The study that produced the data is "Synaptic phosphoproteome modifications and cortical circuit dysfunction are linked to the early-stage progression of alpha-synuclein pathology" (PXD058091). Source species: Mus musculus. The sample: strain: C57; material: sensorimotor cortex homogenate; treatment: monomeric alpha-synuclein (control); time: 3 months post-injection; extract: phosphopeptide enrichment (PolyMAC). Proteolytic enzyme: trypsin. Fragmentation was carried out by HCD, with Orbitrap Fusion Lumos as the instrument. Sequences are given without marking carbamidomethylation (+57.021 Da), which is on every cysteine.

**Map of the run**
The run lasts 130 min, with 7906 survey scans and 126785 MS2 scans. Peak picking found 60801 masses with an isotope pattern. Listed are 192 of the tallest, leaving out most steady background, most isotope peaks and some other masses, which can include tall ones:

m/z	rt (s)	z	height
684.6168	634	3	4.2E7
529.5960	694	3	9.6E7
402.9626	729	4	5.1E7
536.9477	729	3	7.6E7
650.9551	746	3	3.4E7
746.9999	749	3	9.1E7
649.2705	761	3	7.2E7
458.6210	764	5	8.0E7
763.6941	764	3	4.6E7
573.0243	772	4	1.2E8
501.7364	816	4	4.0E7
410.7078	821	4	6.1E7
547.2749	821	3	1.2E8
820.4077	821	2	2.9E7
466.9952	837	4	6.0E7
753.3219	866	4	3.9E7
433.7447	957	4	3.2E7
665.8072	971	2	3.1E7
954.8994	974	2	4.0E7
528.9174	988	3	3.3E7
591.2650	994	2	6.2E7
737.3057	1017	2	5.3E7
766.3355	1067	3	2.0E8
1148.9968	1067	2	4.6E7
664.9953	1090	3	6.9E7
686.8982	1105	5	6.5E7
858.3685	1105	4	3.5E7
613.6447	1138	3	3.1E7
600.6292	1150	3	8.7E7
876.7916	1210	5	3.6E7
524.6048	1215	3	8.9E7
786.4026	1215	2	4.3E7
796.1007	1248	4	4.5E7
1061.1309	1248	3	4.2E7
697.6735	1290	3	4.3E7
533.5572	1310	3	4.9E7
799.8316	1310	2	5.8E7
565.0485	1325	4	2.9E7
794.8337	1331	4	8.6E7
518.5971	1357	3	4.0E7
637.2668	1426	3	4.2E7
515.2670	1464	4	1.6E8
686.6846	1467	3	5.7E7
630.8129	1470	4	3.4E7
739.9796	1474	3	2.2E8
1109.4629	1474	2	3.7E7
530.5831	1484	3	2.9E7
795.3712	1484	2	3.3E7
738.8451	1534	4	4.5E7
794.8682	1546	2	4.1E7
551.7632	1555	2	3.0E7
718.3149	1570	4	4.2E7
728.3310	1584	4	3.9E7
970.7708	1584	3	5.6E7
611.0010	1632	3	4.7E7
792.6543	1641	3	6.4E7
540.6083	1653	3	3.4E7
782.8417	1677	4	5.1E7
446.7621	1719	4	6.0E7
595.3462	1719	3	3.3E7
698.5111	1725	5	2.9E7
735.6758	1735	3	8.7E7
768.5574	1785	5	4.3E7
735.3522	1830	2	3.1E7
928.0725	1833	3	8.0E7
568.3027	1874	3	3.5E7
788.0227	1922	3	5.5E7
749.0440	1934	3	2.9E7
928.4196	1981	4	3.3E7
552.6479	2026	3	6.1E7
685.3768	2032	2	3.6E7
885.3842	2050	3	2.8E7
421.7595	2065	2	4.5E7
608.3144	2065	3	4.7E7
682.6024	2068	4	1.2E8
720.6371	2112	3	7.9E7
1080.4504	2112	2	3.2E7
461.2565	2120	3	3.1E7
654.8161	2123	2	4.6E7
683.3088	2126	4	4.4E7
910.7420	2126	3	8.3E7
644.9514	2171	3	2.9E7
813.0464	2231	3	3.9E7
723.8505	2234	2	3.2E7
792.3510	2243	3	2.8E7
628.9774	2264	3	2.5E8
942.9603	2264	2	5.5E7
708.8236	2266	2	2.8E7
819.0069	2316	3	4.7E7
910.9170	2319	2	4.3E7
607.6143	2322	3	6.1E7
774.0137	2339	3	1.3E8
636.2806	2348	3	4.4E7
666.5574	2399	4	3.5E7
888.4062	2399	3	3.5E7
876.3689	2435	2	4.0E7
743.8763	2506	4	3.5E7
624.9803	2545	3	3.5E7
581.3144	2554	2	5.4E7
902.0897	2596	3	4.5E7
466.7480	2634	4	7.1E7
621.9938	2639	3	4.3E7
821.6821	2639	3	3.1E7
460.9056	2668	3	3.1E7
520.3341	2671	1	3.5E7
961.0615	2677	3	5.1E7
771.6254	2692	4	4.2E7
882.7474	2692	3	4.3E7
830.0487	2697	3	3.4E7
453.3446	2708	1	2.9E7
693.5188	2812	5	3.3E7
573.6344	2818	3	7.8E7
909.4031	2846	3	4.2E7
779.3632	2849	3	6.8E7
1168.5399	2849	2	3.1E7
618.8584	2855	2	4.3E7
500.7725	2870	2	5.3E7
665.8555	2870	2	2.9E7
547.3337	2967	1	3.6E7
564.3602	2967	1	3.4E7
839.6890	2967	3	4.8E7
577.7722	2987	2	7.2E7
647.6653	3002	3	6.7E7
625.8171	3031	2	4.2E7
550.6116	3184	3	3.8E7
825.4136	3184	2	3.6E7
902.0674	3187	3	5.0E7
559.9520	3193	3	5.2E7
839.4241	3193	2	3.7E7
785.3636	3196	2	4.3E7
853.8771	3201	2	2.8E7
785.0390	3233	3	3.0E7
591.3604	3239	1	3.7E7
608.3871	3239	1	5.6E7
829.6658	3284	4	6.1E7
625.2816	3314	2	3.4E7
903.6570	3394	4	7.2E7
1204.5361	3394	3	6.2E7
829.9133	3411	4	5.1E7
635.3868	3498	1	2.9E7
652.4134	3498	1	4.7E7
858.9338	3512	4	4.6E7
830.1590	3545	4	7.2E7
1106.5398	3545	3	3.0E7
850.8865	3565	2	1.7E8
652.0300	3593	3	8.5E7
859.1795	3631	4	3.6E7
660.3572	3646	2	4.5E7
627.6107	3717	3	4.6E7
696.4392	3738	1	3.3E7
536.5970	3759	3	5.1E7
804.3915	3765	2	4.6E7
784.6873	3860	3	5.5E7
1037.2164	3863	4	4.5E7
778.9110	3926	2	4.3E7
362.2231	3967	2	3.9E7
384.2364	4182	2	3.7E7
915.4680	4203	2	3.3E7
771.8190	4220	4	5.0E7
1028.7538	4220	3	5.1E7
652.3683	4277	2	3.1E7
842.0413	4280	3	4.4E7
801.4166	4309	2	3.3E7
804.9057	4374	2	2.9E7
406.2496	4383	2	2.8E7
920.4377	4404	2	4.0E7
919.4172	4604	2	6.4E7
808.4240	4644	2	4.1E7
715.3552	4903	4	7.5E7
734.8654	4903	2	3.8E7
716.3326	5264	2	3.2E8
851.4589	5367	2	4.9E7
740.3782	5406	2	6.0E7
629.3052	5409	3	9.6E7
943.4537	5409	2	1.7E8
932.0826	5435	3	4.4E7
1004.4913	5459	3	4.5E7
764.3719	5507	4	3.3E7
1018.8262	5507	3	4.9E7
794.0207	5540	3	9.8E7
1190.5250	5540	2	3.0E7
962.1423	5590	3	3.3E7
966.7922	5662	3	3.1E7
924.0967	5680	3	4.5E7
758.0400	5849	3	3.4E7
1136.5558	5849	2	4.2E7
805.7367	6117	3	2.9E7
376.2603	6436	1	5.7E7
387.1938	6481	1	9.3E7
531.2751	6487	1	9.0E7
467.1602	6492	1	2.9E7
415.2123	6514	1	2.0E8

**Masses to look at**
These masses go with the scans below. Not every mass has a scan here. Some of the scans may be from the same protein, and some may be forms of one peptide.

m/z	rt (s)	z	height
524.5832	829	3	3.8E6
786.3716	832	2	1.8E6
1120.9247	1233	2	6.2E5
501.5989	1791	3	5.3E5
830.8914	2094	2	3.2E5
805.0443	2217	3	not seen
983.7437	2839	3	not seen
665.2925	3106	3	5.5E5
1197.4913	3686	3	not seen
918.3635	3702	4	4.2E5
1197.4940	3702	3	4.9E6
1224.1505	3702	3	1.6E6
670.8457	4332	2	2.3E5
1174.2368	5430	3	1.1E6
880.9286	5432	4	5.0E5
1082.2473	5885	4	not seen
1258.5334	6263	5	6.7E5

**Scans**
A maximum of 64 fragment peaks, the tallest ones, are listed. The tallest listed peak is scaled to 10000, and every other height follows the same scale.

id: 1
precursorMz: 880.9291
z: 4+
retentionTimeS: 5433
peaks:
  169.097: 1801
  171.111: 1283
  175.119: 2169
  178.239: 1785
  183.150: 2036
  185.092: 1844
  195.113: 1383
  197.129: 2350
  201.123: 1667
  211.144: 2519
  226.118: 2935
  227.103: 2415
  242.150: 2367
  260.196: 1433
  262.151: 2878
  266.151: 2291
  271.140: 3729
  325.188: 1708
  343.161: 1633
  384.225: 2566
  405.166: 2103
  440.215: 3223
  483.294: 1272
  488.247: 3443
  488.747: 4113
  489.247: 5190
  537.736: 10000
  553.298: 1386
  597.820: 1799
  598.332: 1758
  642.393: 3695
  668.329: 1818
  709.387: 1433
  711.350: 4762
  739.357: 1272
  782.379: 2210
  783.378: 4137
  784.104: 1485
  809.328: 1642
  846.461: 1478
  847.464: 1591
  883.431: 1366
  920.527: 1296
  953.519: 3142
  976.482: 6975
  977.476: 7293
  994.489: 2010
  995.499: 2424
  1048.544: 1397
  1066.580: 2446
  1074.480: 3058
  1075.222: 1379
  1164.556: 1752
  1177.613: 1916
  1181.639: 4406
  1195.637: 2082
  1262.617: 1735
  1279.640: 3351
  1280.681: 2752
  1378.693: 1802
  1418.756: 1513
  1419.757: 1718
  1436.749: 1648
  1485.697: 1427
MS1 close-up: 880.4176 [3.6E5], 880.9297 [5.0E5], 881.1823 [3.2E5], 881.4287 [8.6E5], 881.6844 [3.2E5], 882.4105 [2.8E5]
Peptide: QLGLAKDPLEEIQPLNDLDESQPPAPGS(ph)PESR (90%)
From: Microtubule-associated serine/threonine-protein kinase 3 (Mast3, Q3U214)
Ion assignments: 537.736: y10++; 976.482: y10-H3PO4; 711.350: y7-H3PO4; 488.747: y10-H3PO4++; 488.247: y4; 440.215: y9-H3PO4++; 1074.480: y10; 226.118: int. APG; 262.151: y2; 242.150: b2; 266.151: int. PPA; 782.379: y8-H3PO4; 175.119: y1; 405.166: y7++; 994.489: y19-H3PO4++; 1177.613: b11-NH3; 668.329: int. PLNDLD; 597.820: b11++; 1419.757: b13-NH3 iso1; 325.188: int. PLN; 809.328: y7; 343.161: int. LND; 1418.756: b13-NH3; 709.387: b7-NH3; 553.298: int. PLNDL; 483.294: b5

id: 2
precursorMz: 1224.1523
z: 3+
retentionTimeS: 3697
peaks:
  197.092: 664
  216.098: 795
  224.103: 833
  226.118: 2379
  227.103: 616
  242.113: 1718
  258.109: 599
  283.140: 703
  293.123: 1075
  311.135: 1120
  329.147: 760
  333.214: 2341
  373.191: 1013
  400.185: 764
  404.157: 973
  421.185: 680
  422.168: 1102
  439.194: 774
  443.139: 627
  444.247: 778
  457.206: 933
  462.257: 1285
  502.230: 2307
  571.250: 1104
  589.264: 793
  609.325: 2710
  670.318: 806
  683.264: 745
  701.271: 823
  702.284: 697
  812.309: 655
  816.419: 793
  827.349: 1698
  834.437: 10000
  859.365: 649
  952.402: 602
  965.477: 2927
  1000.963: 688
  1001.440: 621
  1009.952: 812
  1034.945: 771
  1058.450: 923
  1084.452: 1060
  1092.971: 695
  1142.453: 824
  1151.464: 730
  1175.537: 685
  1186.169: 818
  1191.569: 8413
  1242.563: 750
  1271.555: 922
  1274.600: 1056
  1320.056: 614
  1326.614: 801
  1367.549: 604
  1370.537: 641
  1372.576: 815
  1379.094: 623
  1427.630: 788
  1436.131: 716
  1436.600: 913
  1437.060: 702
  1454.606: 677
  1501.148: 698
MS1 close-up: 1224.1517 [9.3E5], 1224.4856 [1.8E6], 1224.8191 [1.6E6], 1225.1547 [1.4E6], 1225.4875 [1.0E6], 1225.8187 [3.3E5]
Peptide: GPSSQEDESGGLEDS(ph)PDRGACST(ph)PEMPQFESVK (70%) / GPSSQEDESGGLEDS(ph)PDRGACS(ph)TPEMPQFESVK (10%) / GPSSQEDES(ph)GGLEDSPDRGACST(ph)PEMPQFESVK (10%) / other (10%)
The doubt is over which residue is modified.
From: Band 4.1-like protein 1 (Epb41l1, Q9Z2H5)
Ion assignments (best match): 834.437: y7; 1191.569: y10; 965.477: y8; 609.325: y5; 226.118: int. PQ; 333.214: y3; 502.230: int. PQFE; 242.113: b3; 462.257: y4; 311.135: b4-H2O; 1274.600: y11-H3PO4; 457.206: b5; 1058.450: y18++; 1436.600: y26-H3PO4++; 224.103: b3-H2O; 701.271: b7; 1372.576: y11; 216.098: int. SQ; 589.264: int. PQFES; 816.419: y7-H2O; 444.247: y4-H2O; 439.194: b5-H2O; 400.185: int. PSSQ; 329.147: b4; 683.264: b7-H2O; 1092.971: y19-H3PO4++; 812.309: b8-H2O; 1370.537: b14-H2O; 227.103: int. PE; 952.402: y16++; 258.109: int. QE

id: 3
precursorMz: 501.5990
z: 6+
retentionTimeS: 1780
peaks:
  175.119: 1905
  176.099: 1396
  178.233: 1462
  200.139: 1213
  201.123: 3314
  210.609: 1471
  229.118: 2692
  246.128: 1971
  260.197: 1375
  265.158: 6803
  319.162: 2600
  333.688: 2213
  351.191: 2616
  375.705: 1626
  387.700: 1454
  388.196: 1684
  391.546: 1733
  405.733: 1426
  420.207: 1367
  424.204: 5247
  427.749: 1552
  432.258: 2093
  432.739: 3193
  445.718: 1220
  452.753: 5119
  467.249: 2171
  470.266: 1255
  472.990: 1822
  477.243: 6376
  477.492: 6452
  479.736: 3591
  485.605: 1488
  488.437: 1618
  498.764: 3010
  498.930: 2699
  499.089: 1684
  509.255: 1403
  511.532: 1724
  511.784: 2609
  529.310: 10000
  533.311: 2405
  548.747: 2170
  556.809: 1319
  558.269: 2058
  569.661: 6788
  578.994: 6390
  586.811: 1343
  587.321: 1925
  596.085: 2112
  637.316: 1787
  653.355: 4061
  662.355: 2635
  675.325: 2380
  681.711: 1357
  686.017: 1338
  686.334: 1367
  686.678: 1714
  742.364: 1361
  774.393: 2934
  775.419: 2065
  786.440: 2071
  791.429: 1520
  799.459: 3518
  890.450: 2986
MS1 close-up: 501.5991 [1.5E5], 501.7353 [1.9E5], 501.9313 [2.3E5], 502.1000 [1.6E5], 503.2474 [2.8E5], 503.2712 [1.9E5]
Peptide: RGHSAQIAKPIRPGQHPAAS(ph)PTHPGTVR (90%)
From: Kinesin-1 heavy chain (Kif5b, Q61768)
Ion assignments: 529.310: y5; 265.158: y5++; 578.994: b16+++; 424.204: y12+++; 799.459: b15++; 201.123: int. TV; 432.739: y8++; 498.764: precursor-NH3^6; 498.930: precursor-NH3^6 iso1; 351.191: b3; 319.162: b6++; 533.311: b15+++; 333.688: y6++; 467.249: y9-H3PO4++; 432.258: y4; 246.128: b5-H2O++; 175.119: y1; 637.316: b6; 375.705: b7++; 210.609: b4-H2O++; 509.255: b5; 176.099: b3++; 420.207: b4-H2O; 586.811: y12-H3PO4++; 686.017: y19+++; 200.139: int. AK

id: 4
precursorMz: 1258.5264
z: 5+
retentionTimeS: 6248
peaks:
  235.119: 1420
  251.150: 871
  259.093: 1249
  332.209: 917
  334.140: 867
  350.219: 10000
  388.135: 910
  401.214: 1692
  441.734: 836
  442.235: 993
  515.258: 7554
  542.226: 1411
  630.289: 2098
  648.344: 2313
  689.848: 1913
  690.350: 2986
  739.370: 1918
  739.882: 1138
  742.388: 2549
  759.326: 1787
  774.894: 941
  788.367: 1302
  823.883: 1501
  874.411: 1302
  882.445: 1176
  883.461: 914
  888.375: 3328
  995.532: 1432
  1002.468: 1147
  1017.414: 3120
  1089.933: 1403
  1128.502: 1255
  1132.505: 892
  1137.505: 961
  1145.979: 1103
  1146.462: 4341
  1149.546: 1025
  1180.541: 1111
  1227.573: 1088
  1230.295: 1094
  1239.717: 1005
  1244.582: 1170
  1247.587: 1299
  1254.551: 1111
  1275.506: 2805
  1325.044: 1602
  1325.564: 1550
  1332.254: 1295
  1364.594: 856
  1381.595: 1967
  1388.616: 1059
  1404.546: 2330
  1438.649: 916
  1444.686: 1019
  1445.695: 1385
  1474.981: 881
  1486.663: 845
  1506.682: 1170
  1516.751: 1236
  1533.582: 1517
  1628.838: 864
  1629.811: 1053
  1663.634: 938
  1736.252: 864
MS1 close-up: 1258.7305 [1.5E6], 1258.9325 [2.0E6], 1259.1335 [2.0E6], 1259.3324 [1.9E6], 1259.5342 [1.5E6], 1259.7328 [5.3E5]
Peptide: unidentified

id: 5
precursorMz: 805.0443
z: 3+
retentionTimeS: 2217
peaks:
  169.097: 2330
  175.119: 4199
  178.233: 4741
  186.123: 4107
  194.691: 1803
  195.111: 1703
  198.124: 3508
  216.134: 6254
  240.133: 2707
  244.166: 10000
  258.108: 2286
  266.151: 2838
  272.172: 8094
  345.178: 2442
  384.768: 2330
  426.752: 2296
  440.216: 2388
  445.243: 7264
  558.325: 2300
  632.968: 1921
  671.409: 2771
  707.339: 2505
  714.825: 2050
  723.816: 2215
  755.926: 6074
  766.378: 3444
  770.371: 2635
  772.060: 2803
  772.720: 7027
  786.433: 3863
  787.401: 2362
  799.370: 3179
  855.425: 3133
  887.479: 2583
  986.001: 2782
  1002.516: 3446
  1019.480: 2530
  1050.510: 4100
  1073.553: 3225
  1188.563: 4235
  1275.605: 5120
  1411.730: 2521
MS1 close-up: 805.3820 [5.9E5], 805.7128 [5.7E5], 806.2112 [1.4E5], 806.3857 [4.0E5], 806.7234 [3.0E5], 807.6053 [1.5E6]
Peptide: SKESLQEAGKS(ph)DAN(deam)TDLIGGSPK (90%)
From: Monocarboxylate transporter 1 (Slc16a1, P53986)
Ion assignments: 244.166: y2; 445.243: y5; 216.134: b2; 1188.563: y12; 186.123: int. GK; 1050.510: y21-H3PO4++; 786.433: y8; 198.124: b2-H2O; 1002.516: y10; 1073.553: y11; 799.370: precursor-NH3+++; 855.425: b8-H2O; 986.001: y20-H3PO4++; 671.409: y7; 887.479: y9; 345.178: b3; 558.325: y6; 258.108: int. QE; 714.825: b14-H3PO4++

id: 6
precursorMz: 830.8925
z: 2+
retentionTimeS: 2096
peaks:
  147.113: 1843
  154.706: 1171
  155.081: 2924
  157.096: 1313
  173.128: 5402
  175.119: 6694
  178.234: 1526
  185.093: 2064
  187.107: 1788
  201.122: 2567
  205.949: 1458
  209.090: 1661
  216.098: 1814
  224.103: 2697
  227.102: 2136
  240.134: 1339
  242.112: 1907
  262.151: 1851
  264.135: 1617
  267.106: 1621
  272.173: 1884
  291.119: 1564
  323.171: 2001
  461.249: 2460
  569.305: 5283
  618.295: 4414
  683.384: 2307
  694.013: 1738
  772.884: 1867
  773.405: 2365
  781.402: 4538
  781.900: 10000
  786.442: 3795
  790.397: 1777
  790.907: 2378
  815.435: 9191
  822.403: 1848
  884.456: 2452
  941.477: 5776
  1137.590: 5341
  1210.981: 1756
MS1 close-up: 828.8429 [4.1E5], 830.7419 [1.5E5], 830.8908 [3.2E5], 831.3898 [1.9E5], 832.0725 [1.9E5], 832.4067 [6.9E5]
Peptide: GPSPSPVGS(ph)PASVAQSR (99%)
From: AT-rich interactive domain-containing protein 1A (Arid1a, A2BH40)
Ion assignments: 781.900: precursor-H3PO4++; 815.435: y8; 175.119: y1; 941.477: y10-H3PO4; 1137.590: y12-H3PO4; 569.305: y12-H3PO4++; 618.295: y12++; 155.081: b2; 224.103: b3-H2O; 461.249: y4; 884.456: y9-H3PO4; 185.093: int. PS; 242.112: b3; 262.151: y2; 216.098: int. QS; 187.107: int. SV; 157.096: int. VG

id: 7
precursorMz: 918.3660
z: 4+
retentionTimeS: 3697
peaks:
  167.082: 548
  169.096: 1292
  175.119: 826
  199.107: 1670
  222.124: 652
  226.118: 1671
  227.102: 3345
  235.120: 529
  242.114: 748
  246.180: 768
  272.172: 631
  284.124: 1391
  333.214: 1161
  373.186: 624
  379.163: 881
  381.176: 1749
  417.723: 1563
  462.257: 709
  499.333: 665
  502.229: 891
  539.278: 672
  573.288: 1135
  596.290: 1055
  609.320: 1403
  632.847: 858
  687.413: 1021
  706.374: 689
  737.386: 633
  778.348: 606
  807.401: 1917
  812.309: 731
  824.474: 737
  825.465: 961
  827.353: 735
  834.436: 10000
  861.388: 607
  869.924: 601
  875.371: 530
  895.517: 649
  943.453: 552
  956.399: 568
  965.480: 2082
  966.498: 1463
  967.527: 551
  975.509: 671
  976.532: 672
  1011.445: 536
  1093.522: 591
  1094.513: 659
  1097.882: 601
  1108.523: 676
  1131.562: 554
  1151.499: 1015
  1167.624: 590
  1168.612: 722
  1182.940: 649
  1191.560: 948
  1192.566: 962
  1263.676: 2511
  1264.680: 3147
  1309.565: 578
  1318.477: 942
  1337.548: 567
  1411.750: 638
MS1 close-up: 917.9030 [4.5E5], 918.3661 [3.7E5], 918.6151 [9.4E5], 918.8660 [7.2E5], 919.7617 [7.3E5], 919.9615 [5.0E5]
Peptide: GPSS(ph)QEDESGGLEDS(ph)PDRGACSTPEMPQFESVK (25%) / GPSSQEDESGGLEDS(ph)PDRGACST(ph)PEMPQFESVK (15%) / GPSSQEDES(ph)GGLEDS(ph)PDRGACSTPEMPQFESVK (10%) / GPSSQEDESGGLEDS(ph)PDRGACS(ph)TPEMPQFESVK (10%) / other (40%)
The doubt is over which residue is modified.
From: Band 4.1-like protein 1 (Epb41l1, Q9Z2H5), if the peptide is right
Ion assignments (best match): 834.436: y7; 965.480: y8; 417.723: y7++; 609.320: y5; 333.214: y3; 596.290: y10++; 1192.566: y10 iso1; 1191.560: y10; 502.229: int. PQFE; 246.180: y2; 242.114: b3; 812.309: b8-H3PO4; 462.257: y4; 1094.513: y9; 737.386: y6; 373.186: int. PQF; 1337.548: y24++

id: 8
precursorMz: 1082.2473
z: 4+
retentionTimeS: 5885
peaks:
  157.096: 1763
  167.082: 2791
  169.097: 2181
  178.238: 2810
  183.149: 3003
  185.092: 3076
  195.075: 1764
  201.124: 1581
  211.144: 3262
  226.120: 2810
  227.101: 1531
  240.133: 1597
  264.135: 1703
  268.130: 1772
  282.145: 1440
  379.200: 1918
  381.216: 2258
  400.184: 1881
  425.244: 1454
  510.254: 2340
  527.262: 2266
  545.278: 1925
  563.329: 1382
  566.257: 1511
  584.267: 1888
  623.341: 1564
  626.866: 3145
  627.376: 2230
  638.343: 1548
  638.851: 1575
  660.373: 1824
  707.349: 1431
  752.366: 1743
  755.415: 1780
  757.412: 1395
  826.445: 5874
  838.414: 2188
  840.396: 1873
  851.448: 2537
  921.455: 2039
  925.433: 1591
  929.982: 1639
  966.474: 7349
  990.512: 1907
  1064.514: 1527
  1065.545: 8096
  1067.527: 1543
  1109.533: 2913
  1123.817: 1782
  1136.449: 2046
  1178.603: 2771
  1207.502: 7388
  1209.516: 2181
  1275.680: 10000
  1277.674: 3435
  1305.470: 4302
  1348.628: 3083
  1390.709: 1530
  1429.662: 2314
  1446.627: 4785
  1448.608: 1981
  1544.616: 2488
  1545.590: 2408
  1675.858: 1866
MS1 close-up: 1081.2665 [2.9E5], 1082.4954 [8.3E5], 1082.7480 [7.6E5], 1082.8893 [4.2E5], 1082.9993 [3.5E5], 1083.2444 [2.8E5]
Peptide: SLLRS(ph)DS(ph)DEAAPAAPS(ph)PPPSPLAPSPSTNPLVDVELESFK (20%) / SLLRS(ph)DS(ph)DEAAPAAPSPPPS(ph)PLAPSPSTNPLVDVELESFK (20%) / S(ph)LLRSDS(ph)DEAAPAAPS(ph)PPPSPLAPSPSTNPLVDVELESFK (10%) / S(ph)LLRS(ph)DSDEAAPAAPS(ph)PPPSPLAPSPSTNPLVDVELESFK (10%) / other (40%)
The doubt is over which residue is modified.
From: Mitogen-activated protein kinase kinase kinase 10 (Map3k10, Q66L42), if the peptide is right
Ion assignments (best match): 1275.680: y11; 1065.545: y9; 1207.502: b11-H3PO4; 966.474: y8; 1446.627: b14-H3PO4; 1305.470: b11; 851.448: y7; 1544.616: b14; 510.254: y4; 381.216: y3; 1136.449: b10-H3PO4; 921.455: y17-NH3++; 584.267: int. PSPSTN; 400.184: int. PSTN; 264.135: int. PPS-H2O; 929.982: y17++; 240.133: int. AAP; 201.124: b2; 623.341: y5; 638.343: y11++; 282.145: int. PPS

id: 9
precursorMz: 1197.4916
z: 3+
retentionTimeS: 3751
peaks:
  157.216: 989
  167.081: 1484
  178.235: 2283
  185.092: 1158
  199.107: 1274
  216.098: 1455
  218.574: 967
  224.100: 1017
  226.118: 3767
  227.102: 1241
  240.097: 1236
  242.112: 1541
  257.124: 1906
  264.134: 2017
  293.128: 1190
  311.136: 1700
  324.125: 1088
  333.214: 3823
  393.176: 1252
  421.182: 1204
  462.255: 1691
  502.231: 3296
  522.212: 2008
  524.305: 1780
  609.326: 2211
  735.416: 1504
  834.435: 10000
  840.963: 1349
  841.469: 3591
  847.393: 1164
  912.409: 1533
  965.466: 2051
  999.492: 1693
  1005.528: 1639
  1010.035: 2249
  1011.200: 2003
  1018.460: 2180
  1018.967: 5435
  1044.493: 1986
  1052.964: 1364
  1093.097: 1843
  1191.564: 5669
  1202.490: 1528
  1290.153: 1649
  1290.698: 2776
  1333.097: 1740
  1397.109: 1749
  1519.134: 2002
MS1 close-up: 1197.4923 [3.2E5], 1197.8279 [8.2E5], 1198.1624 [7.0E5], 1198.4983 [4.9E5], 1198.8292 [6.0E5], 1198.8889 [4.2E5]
Peptide: GPSSQEDESGGLEDS(ph)PDRGACSTPEMPQFESVK (80%) / other (20%)
From: Band 4.1-like protein 1 (Epb41l1, Q9Z2H5), if the peptide is right
Ion assignments: 834.435: y7; 1191.564: y10; 333.214: y3; 502.231: int. PQFE; 609.326: y5; 1018.460: y18++; 965.466: y8; 311.136: b4-H2O; 462.255: y4; 242.112: b3; 912.409: y16++; 1052.964: y19-H3PO4++; 224.100: b3-H2O

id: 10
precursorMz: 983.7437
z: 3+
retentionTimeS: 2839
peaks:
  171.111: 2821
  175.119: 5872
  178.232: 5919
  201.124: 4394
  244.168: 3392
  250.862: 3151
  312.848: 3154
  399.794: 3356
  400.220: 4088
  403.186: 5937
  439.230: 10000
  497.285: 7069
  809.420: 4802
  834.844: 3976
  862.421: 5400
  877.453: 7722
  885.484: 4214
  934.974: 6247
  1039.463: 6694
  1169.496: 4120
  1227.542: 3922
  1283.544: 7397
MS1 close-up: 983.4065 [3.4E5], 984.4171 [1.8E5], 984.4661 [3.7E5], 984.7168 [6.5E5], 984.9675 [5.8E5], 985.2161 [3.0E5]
Peptide: VAQTPDSSDGGLS(ph)PSGEDEDDEQLTYR picked at isotope +1 (55%) / VAQTPDS(ph)SDGGLSPSGEDEDDEQLTYR picked at isotope +1 (10%) / VAQTPDSS(ph)DGGLSPSGEDEDDEQLTYR picked at isotope +1 (10%) / VAQTPDSSDGGLSPS(ph)GEDEDDEQLTYR picked at isotope +1 (10%)
The doubt is over which residue is modified.
From: F-box only protein 10 (Fbxo10, Q7TQF2)
Ion assignments (best match): 439.230: y3; 1283.544: y10; 1039.463: y8; 175.119: y1; 809.420: y6; 400.220: b4; 171.111: b2

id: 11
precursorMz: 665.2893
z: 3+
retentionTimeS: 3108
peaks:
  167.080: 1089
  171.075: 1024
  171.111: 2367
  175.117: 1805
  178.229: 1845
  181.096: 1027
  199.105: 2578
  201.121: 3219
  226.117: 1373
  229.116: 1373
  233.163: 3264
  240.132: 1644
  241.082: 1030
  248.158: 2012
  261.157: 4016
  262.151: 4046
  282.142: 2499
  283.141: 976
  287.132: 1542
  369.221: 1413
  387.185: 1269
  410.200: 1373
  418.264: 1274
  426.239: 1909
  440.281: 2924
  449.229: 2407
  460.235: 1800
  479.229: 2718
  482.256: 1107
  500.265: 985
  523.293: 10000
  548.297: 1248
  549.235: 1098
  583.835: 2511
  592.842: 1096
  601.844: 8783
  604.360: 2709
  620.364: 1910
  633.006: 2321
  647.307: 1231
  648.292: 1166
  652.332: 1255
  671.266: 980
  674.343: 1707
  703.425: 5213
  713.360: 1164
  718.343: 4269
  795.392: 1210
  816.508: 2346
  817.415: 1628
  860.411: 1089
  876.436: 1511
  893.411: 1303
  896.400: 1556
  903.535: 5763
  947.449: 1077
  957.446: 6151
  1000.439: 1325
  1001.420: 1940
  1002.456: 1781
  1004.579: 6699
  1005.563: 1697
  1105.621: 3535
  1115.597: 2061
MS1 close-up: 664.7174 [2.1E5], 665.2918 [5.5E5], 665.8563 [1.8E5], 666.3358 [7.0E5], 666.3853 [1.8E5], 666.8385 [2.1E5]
Peptide: QEAVQEVS(ph)FDEEPGPPR (90%)
From: Microtubule-associated serine/threonine-protein kinase 3 (Mast3, Q3U214)
Ion assignments: 523.293: y5; 262.151: y5++; 426.239: y4; 175.117: y1; 896.400: y8; 369.221: y3; 410.200: b4-H2O; 652.332: y6; 241.082: b2-NH3
Apparently also in the isolation window: GAPTTSLVSVAVTK [z=2] - 226.117: b3; 248.158: y2; 418.264: y4; 604.360: y6; 703.425: y7; 816.508: y8; 903.535: y9

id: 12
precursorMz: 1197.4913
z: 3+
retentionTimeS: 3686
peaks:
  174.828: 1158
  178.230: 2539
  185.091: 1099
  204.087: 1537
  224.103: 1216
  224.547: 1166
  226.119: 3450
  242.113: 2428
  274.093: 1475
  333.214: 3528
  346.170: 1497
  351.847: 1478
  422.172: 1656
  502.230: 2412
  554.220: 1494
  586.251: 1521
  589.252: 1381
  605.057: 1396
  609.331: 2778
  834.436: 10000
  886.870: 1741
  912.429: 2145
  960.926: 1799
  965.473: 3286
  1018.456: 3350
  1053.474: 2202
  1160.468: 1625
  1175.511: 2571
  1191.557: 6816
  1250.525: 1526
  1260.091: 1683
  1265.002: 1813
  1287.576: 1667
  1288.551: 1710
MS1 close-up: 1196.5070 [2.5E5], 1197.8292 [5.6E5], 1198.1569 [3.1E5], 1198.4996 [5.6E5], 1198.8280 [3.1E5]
Peptide: GPSSQEDESGGLEDS(ph)PDRGACSTPEMPQFESVK (65%) / GPSSQEDES(ph)GGLEDSPDRGACSTPEMPQFESVK (15%) / other (20%)
The doubt is over which residue is modified.
From: Band 4.1-like protein 1 (Epb41l1, Q9Z2H5), if the peptide is right
Ion assignments (best match): 834.436: y7; 1191.557: y10; 333.214: y3; 226.119: int. PQ; 1018.456: y18++; 965.473: y8; 609.331: y5; 242.113: b3; 502.230: int. PQFE; 912.429: y16++; 960.926: y17-H2O++; 1288.551: y24-H3PO4++; 586.251: b6; 224.103: b3-H2O; 185.091: int. PS

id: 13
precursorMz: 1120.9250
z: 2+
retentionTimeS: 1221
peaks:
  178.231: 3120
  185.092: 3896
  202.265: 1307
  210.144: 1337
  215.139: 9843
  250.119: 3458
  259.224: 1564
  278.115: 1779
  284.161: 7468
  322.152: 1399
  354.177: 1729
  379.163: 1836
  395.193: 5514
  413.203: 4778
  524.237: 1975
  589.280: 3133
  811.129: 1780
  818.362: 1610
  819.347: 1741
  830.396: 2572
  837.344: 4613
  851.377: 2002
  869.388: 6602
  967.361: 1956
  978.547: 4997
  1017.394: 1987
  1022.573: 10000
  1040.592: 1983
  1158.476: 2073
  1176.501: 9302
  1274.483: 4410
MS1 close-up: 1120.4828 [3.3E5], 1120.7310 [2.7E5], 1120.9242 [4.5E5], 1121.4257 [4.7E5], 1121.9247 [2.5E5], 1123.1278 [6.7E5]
Peptide: AAQS(ph)PQQHSSGDPTEEES(ph)PV (80%) / other (20%)
From: Monocarboxylate transporter 1 (Slc16a1, P53986), if the peptide is right
Ion assignments: 215.139: y2; 1176.501: b12-H3PO4; 284.161: y3-H3PO4; 869.388: y8-H3PO4; 413.203: y4-H3PO4; 1274.483: b12; 830.396: b8-H3PO4; 967.361: y8; 354.177: int. PQQ

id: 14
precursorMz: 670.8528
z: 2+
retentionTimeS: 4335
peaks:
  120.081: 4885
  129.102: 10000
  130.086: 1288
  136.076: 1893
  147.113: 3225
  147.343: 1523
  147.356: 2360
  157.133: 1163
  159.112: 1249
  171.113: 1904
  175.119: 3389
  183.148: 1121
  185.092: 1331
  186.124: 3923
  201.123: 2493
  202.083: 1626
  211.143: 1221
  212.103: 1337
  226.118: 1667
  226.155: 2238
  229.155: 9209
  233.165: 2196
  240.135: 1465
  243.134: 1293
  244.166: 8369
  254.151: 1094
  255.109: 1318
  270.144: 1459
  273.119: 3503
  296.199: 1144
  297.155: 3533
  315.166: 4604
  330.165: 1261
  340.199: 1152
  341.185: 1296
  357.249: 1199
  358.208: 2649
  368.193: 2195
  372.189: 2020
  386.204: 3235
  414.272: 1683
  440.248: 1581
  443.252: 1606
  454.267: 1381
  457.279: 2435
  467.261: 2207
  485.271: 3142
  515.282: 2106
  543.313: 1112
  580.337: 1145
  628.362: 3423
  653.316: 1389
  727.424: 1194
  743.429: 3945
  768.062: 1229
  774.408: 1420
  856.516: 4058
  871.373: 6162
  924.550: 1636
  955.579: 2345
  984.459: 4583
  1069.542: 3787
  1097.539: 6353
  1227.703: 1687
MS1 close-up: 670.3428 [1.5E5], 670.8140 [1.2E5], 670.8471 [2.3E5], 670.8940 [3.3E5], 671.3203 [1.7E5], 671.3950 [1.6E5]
Peptide: KGEGPDVDVSLPK (90%)
From: AHNAK nucleoprotein (Ahnak, E9Q616)
Ion assignments: 129.102: y1-H2O; 244.166: y2; 1097.539: b11; 315.166: b3; 984.459: b10; 186.124: b2; 297.155: b3-H2O; 147.113: y1; 226.155: y2-H2O; 372.189: b4; 130.086: y1-NH3; 357.249: y3

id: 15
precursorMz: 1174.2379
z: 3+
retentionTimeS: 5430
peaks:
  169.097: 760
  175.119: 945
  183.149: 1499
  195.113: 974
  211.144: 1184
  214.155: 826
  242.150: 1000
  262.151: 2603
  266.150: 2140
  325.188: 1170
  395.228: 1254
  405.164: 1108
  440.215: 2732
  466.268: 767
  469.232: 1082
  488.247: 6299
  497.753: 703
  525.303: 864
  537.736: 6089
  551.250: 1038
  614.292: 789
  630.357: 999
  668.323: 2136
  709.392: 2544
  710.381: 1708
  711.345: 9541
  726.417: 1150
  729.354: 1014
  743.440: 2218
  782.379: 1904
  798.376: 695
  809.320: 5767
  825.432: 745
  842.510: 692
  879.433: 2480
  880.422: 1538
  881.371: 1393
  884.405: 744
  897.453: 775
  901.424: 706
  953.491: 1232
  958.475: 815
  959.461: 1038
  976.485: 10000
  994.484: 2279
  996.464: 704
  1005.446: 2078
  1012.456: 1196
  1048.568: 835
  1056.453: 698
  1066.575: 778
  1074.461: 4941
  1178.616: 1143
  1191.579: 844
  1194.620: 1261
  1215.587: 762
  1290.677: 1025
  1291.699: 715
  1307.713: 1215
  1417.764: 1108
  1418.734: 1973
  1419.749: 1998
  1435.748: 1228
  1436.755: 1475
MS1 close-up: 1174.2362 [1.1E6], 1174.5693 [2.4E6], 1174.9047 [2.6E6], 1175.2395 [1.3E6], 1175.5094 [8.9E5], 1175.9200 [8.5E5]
The same neutral mass as scan 1, in a different charge state and at about the same time. The peaks in common include that scan's b2, y1, y2, y4, y7, y7++, y10 and y10++.
Peptide: QLGLAKDPLEEIQPLNDLDESQPPAPGS(ph)PESR (90%)
From: Microtubule-associated serine/threonine-protein kinase 3 (Mast3, Q3U214)
Ion assignments: 976.485: y10-H3PO4; 711.345: y7-H3PO4; 488.247: y4; 537.736: y10++; 809.320: y7; 1074.461: y10; 440.215: int. PLND; 262.151: y2; 709.392: b7-NH3; 879.433: y9-H3PO4; 266.150: int. PPA; 668.323: int. PLNDLD; 782.379: y8-H3PO4; 183.149: int. PL-CO; 881.371: y16++; 395.228: b4-NH3; 1307.713: b12; 211.144: int. PL; 325.188: int. PLN; 726.417: b7; 405.164: y7++; 1417.764: b13-H2O; 469.232: int. PLEE; 242.150: b2; 195.113: int. PP; 175.119: y1; 1191.579: y12-H3PO4; 1048.568: b10-NH3; 214.155: a2; 614.292: y6-H3PO4; 466.268: b5-NH3; 169.097: int. PA; 1056.453: y10-H2O

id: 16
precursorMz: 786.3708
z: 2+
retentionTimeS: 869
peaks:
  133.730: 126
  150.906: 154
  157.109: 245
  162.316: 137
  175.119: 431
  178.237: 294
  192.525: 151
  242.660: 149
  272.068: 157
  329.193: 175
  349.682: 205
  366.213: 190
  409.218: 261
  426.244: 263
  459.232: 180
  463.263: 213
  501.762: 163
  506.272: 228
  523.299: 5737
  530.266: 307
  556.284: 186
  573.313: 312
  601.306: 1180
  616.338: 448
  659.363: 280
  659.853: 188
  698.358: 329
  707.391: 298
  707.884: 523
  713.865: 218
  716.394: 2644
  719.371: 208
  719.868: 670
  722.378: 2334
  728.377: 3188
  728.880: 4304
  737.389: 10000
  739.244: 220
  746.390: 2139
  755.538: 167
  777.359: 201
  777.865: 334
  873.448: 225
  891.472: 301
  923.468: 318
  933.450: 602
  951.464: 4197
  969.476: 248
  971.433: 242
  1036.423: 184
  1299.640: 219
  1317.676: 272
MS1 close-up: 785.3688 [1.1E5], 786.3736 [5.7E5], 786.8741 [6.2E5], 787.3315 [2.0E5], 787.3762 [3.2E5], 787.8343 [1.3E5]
Peptide: RGSSAAAPPSS(ph)PPPGR (95%)
From: Serine/threonine-protein kinase 32C (Stk32c, Q8QZV4)
Ion assignments: 737.389: precursor-H3PO4++; 523.299: y5; 951.464: b11-H3PO4; 601.306: b7; 175.119: y1; 777.865: precursor-NH3++; 698.358: b8; 573.313: a7; 530.266: b6; 426.244: y4; 409.218: y4-NH3; 157.109: y1-H2O; 971.433: y9; 506.272: y5-NH3; 873.448: y9-H3PO4; 1299.640: b15-H3PO4; 349.682: b8++; 777.359: precursor-H2O++; 459.232: b5; 329.193: y3

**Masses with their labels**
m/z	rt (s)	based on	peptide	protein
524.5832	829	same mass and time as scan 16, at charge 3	RGSSAAAPPSS(ph)PPPGR	Stk32c
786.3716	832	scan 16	RGSSAAAPPSS(ph)PPPGR	Stk32c
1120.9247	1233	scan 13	AAQS(ph)PQQHSSGDPTEEES(ph)PV (uncertain)	Slc16a1, if the peptide is right
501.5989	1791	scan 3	RGHSAQIAKPIRPGQHPAAS(ph)PTHPGTVR	Kif5b
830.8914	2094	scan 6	GPSPSPVGS(ph)PASVAQSR	Arid1a
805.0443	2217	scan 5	SKESLQEAGKS(ph)DAN(deam)TDLIGGSPK	Slc16a1
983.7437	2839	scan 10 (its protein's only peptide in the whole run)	VAQTPDSSDGGLS(ph)PSGEDEDDEQLTYR picked at isotope +1 (site uncertain)	Fbxo10 (rests on one peptide)
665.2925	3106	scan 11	QEAVQEVS(ph)FDEEPGPPR	Mast3
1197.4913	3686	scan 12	GPSSQEDESGGLEDS(ph)PDRGACSTPEMPQFESVK (uncertain)	Epb41l1, if the peptide is right
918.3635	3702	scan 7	GPSS(ph)QEDESGGLEDS(ph)PDRGACSTPEMPQFESVK (only a guess)	Epb41l1, if the peptide is right
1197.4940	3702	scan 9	GPSSQEDESGGLEDS(ph)PDRGACSTPEMPQFESVK (uncertain)	Epb41l1, if the peptide is right
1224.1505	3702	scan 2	GPSSQEDESGGLEDS(ph)PDRGACST(ph)PEMPQFESVK (site uncertain)	Epb41l1
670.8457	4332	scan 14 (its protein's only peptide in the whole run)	KGEGPDVDVSLPK	Ahnak (rests on one peptide)
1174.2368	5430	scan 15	QLGLAKDPLEEIQPLNDLDESQPPAPGS(ph)PESR	Mast3
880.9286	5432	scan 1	QLGLAKDPLEEIQPLNDLDESQPPAPGS(ph)PESR	Mast3
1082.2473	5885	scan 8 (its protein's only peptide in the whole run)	SLLRS(ph)DS(ph)DEAAPAAPS(ph)PPPSPLAPSPSTNPLVDVELESFK (only a guess)	Map3k10, if the peptide is right (rests on one peptide)
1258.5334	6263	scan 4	unknown	-

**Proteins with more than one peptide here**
- Scans 1, 11 and 15: 2 peptides of Microtubule-associated serine/threonine-protein kinase 3 (Mast3, Q3U214). These scans cover residues 343-374 and 1282-1298 of its 1321 residues.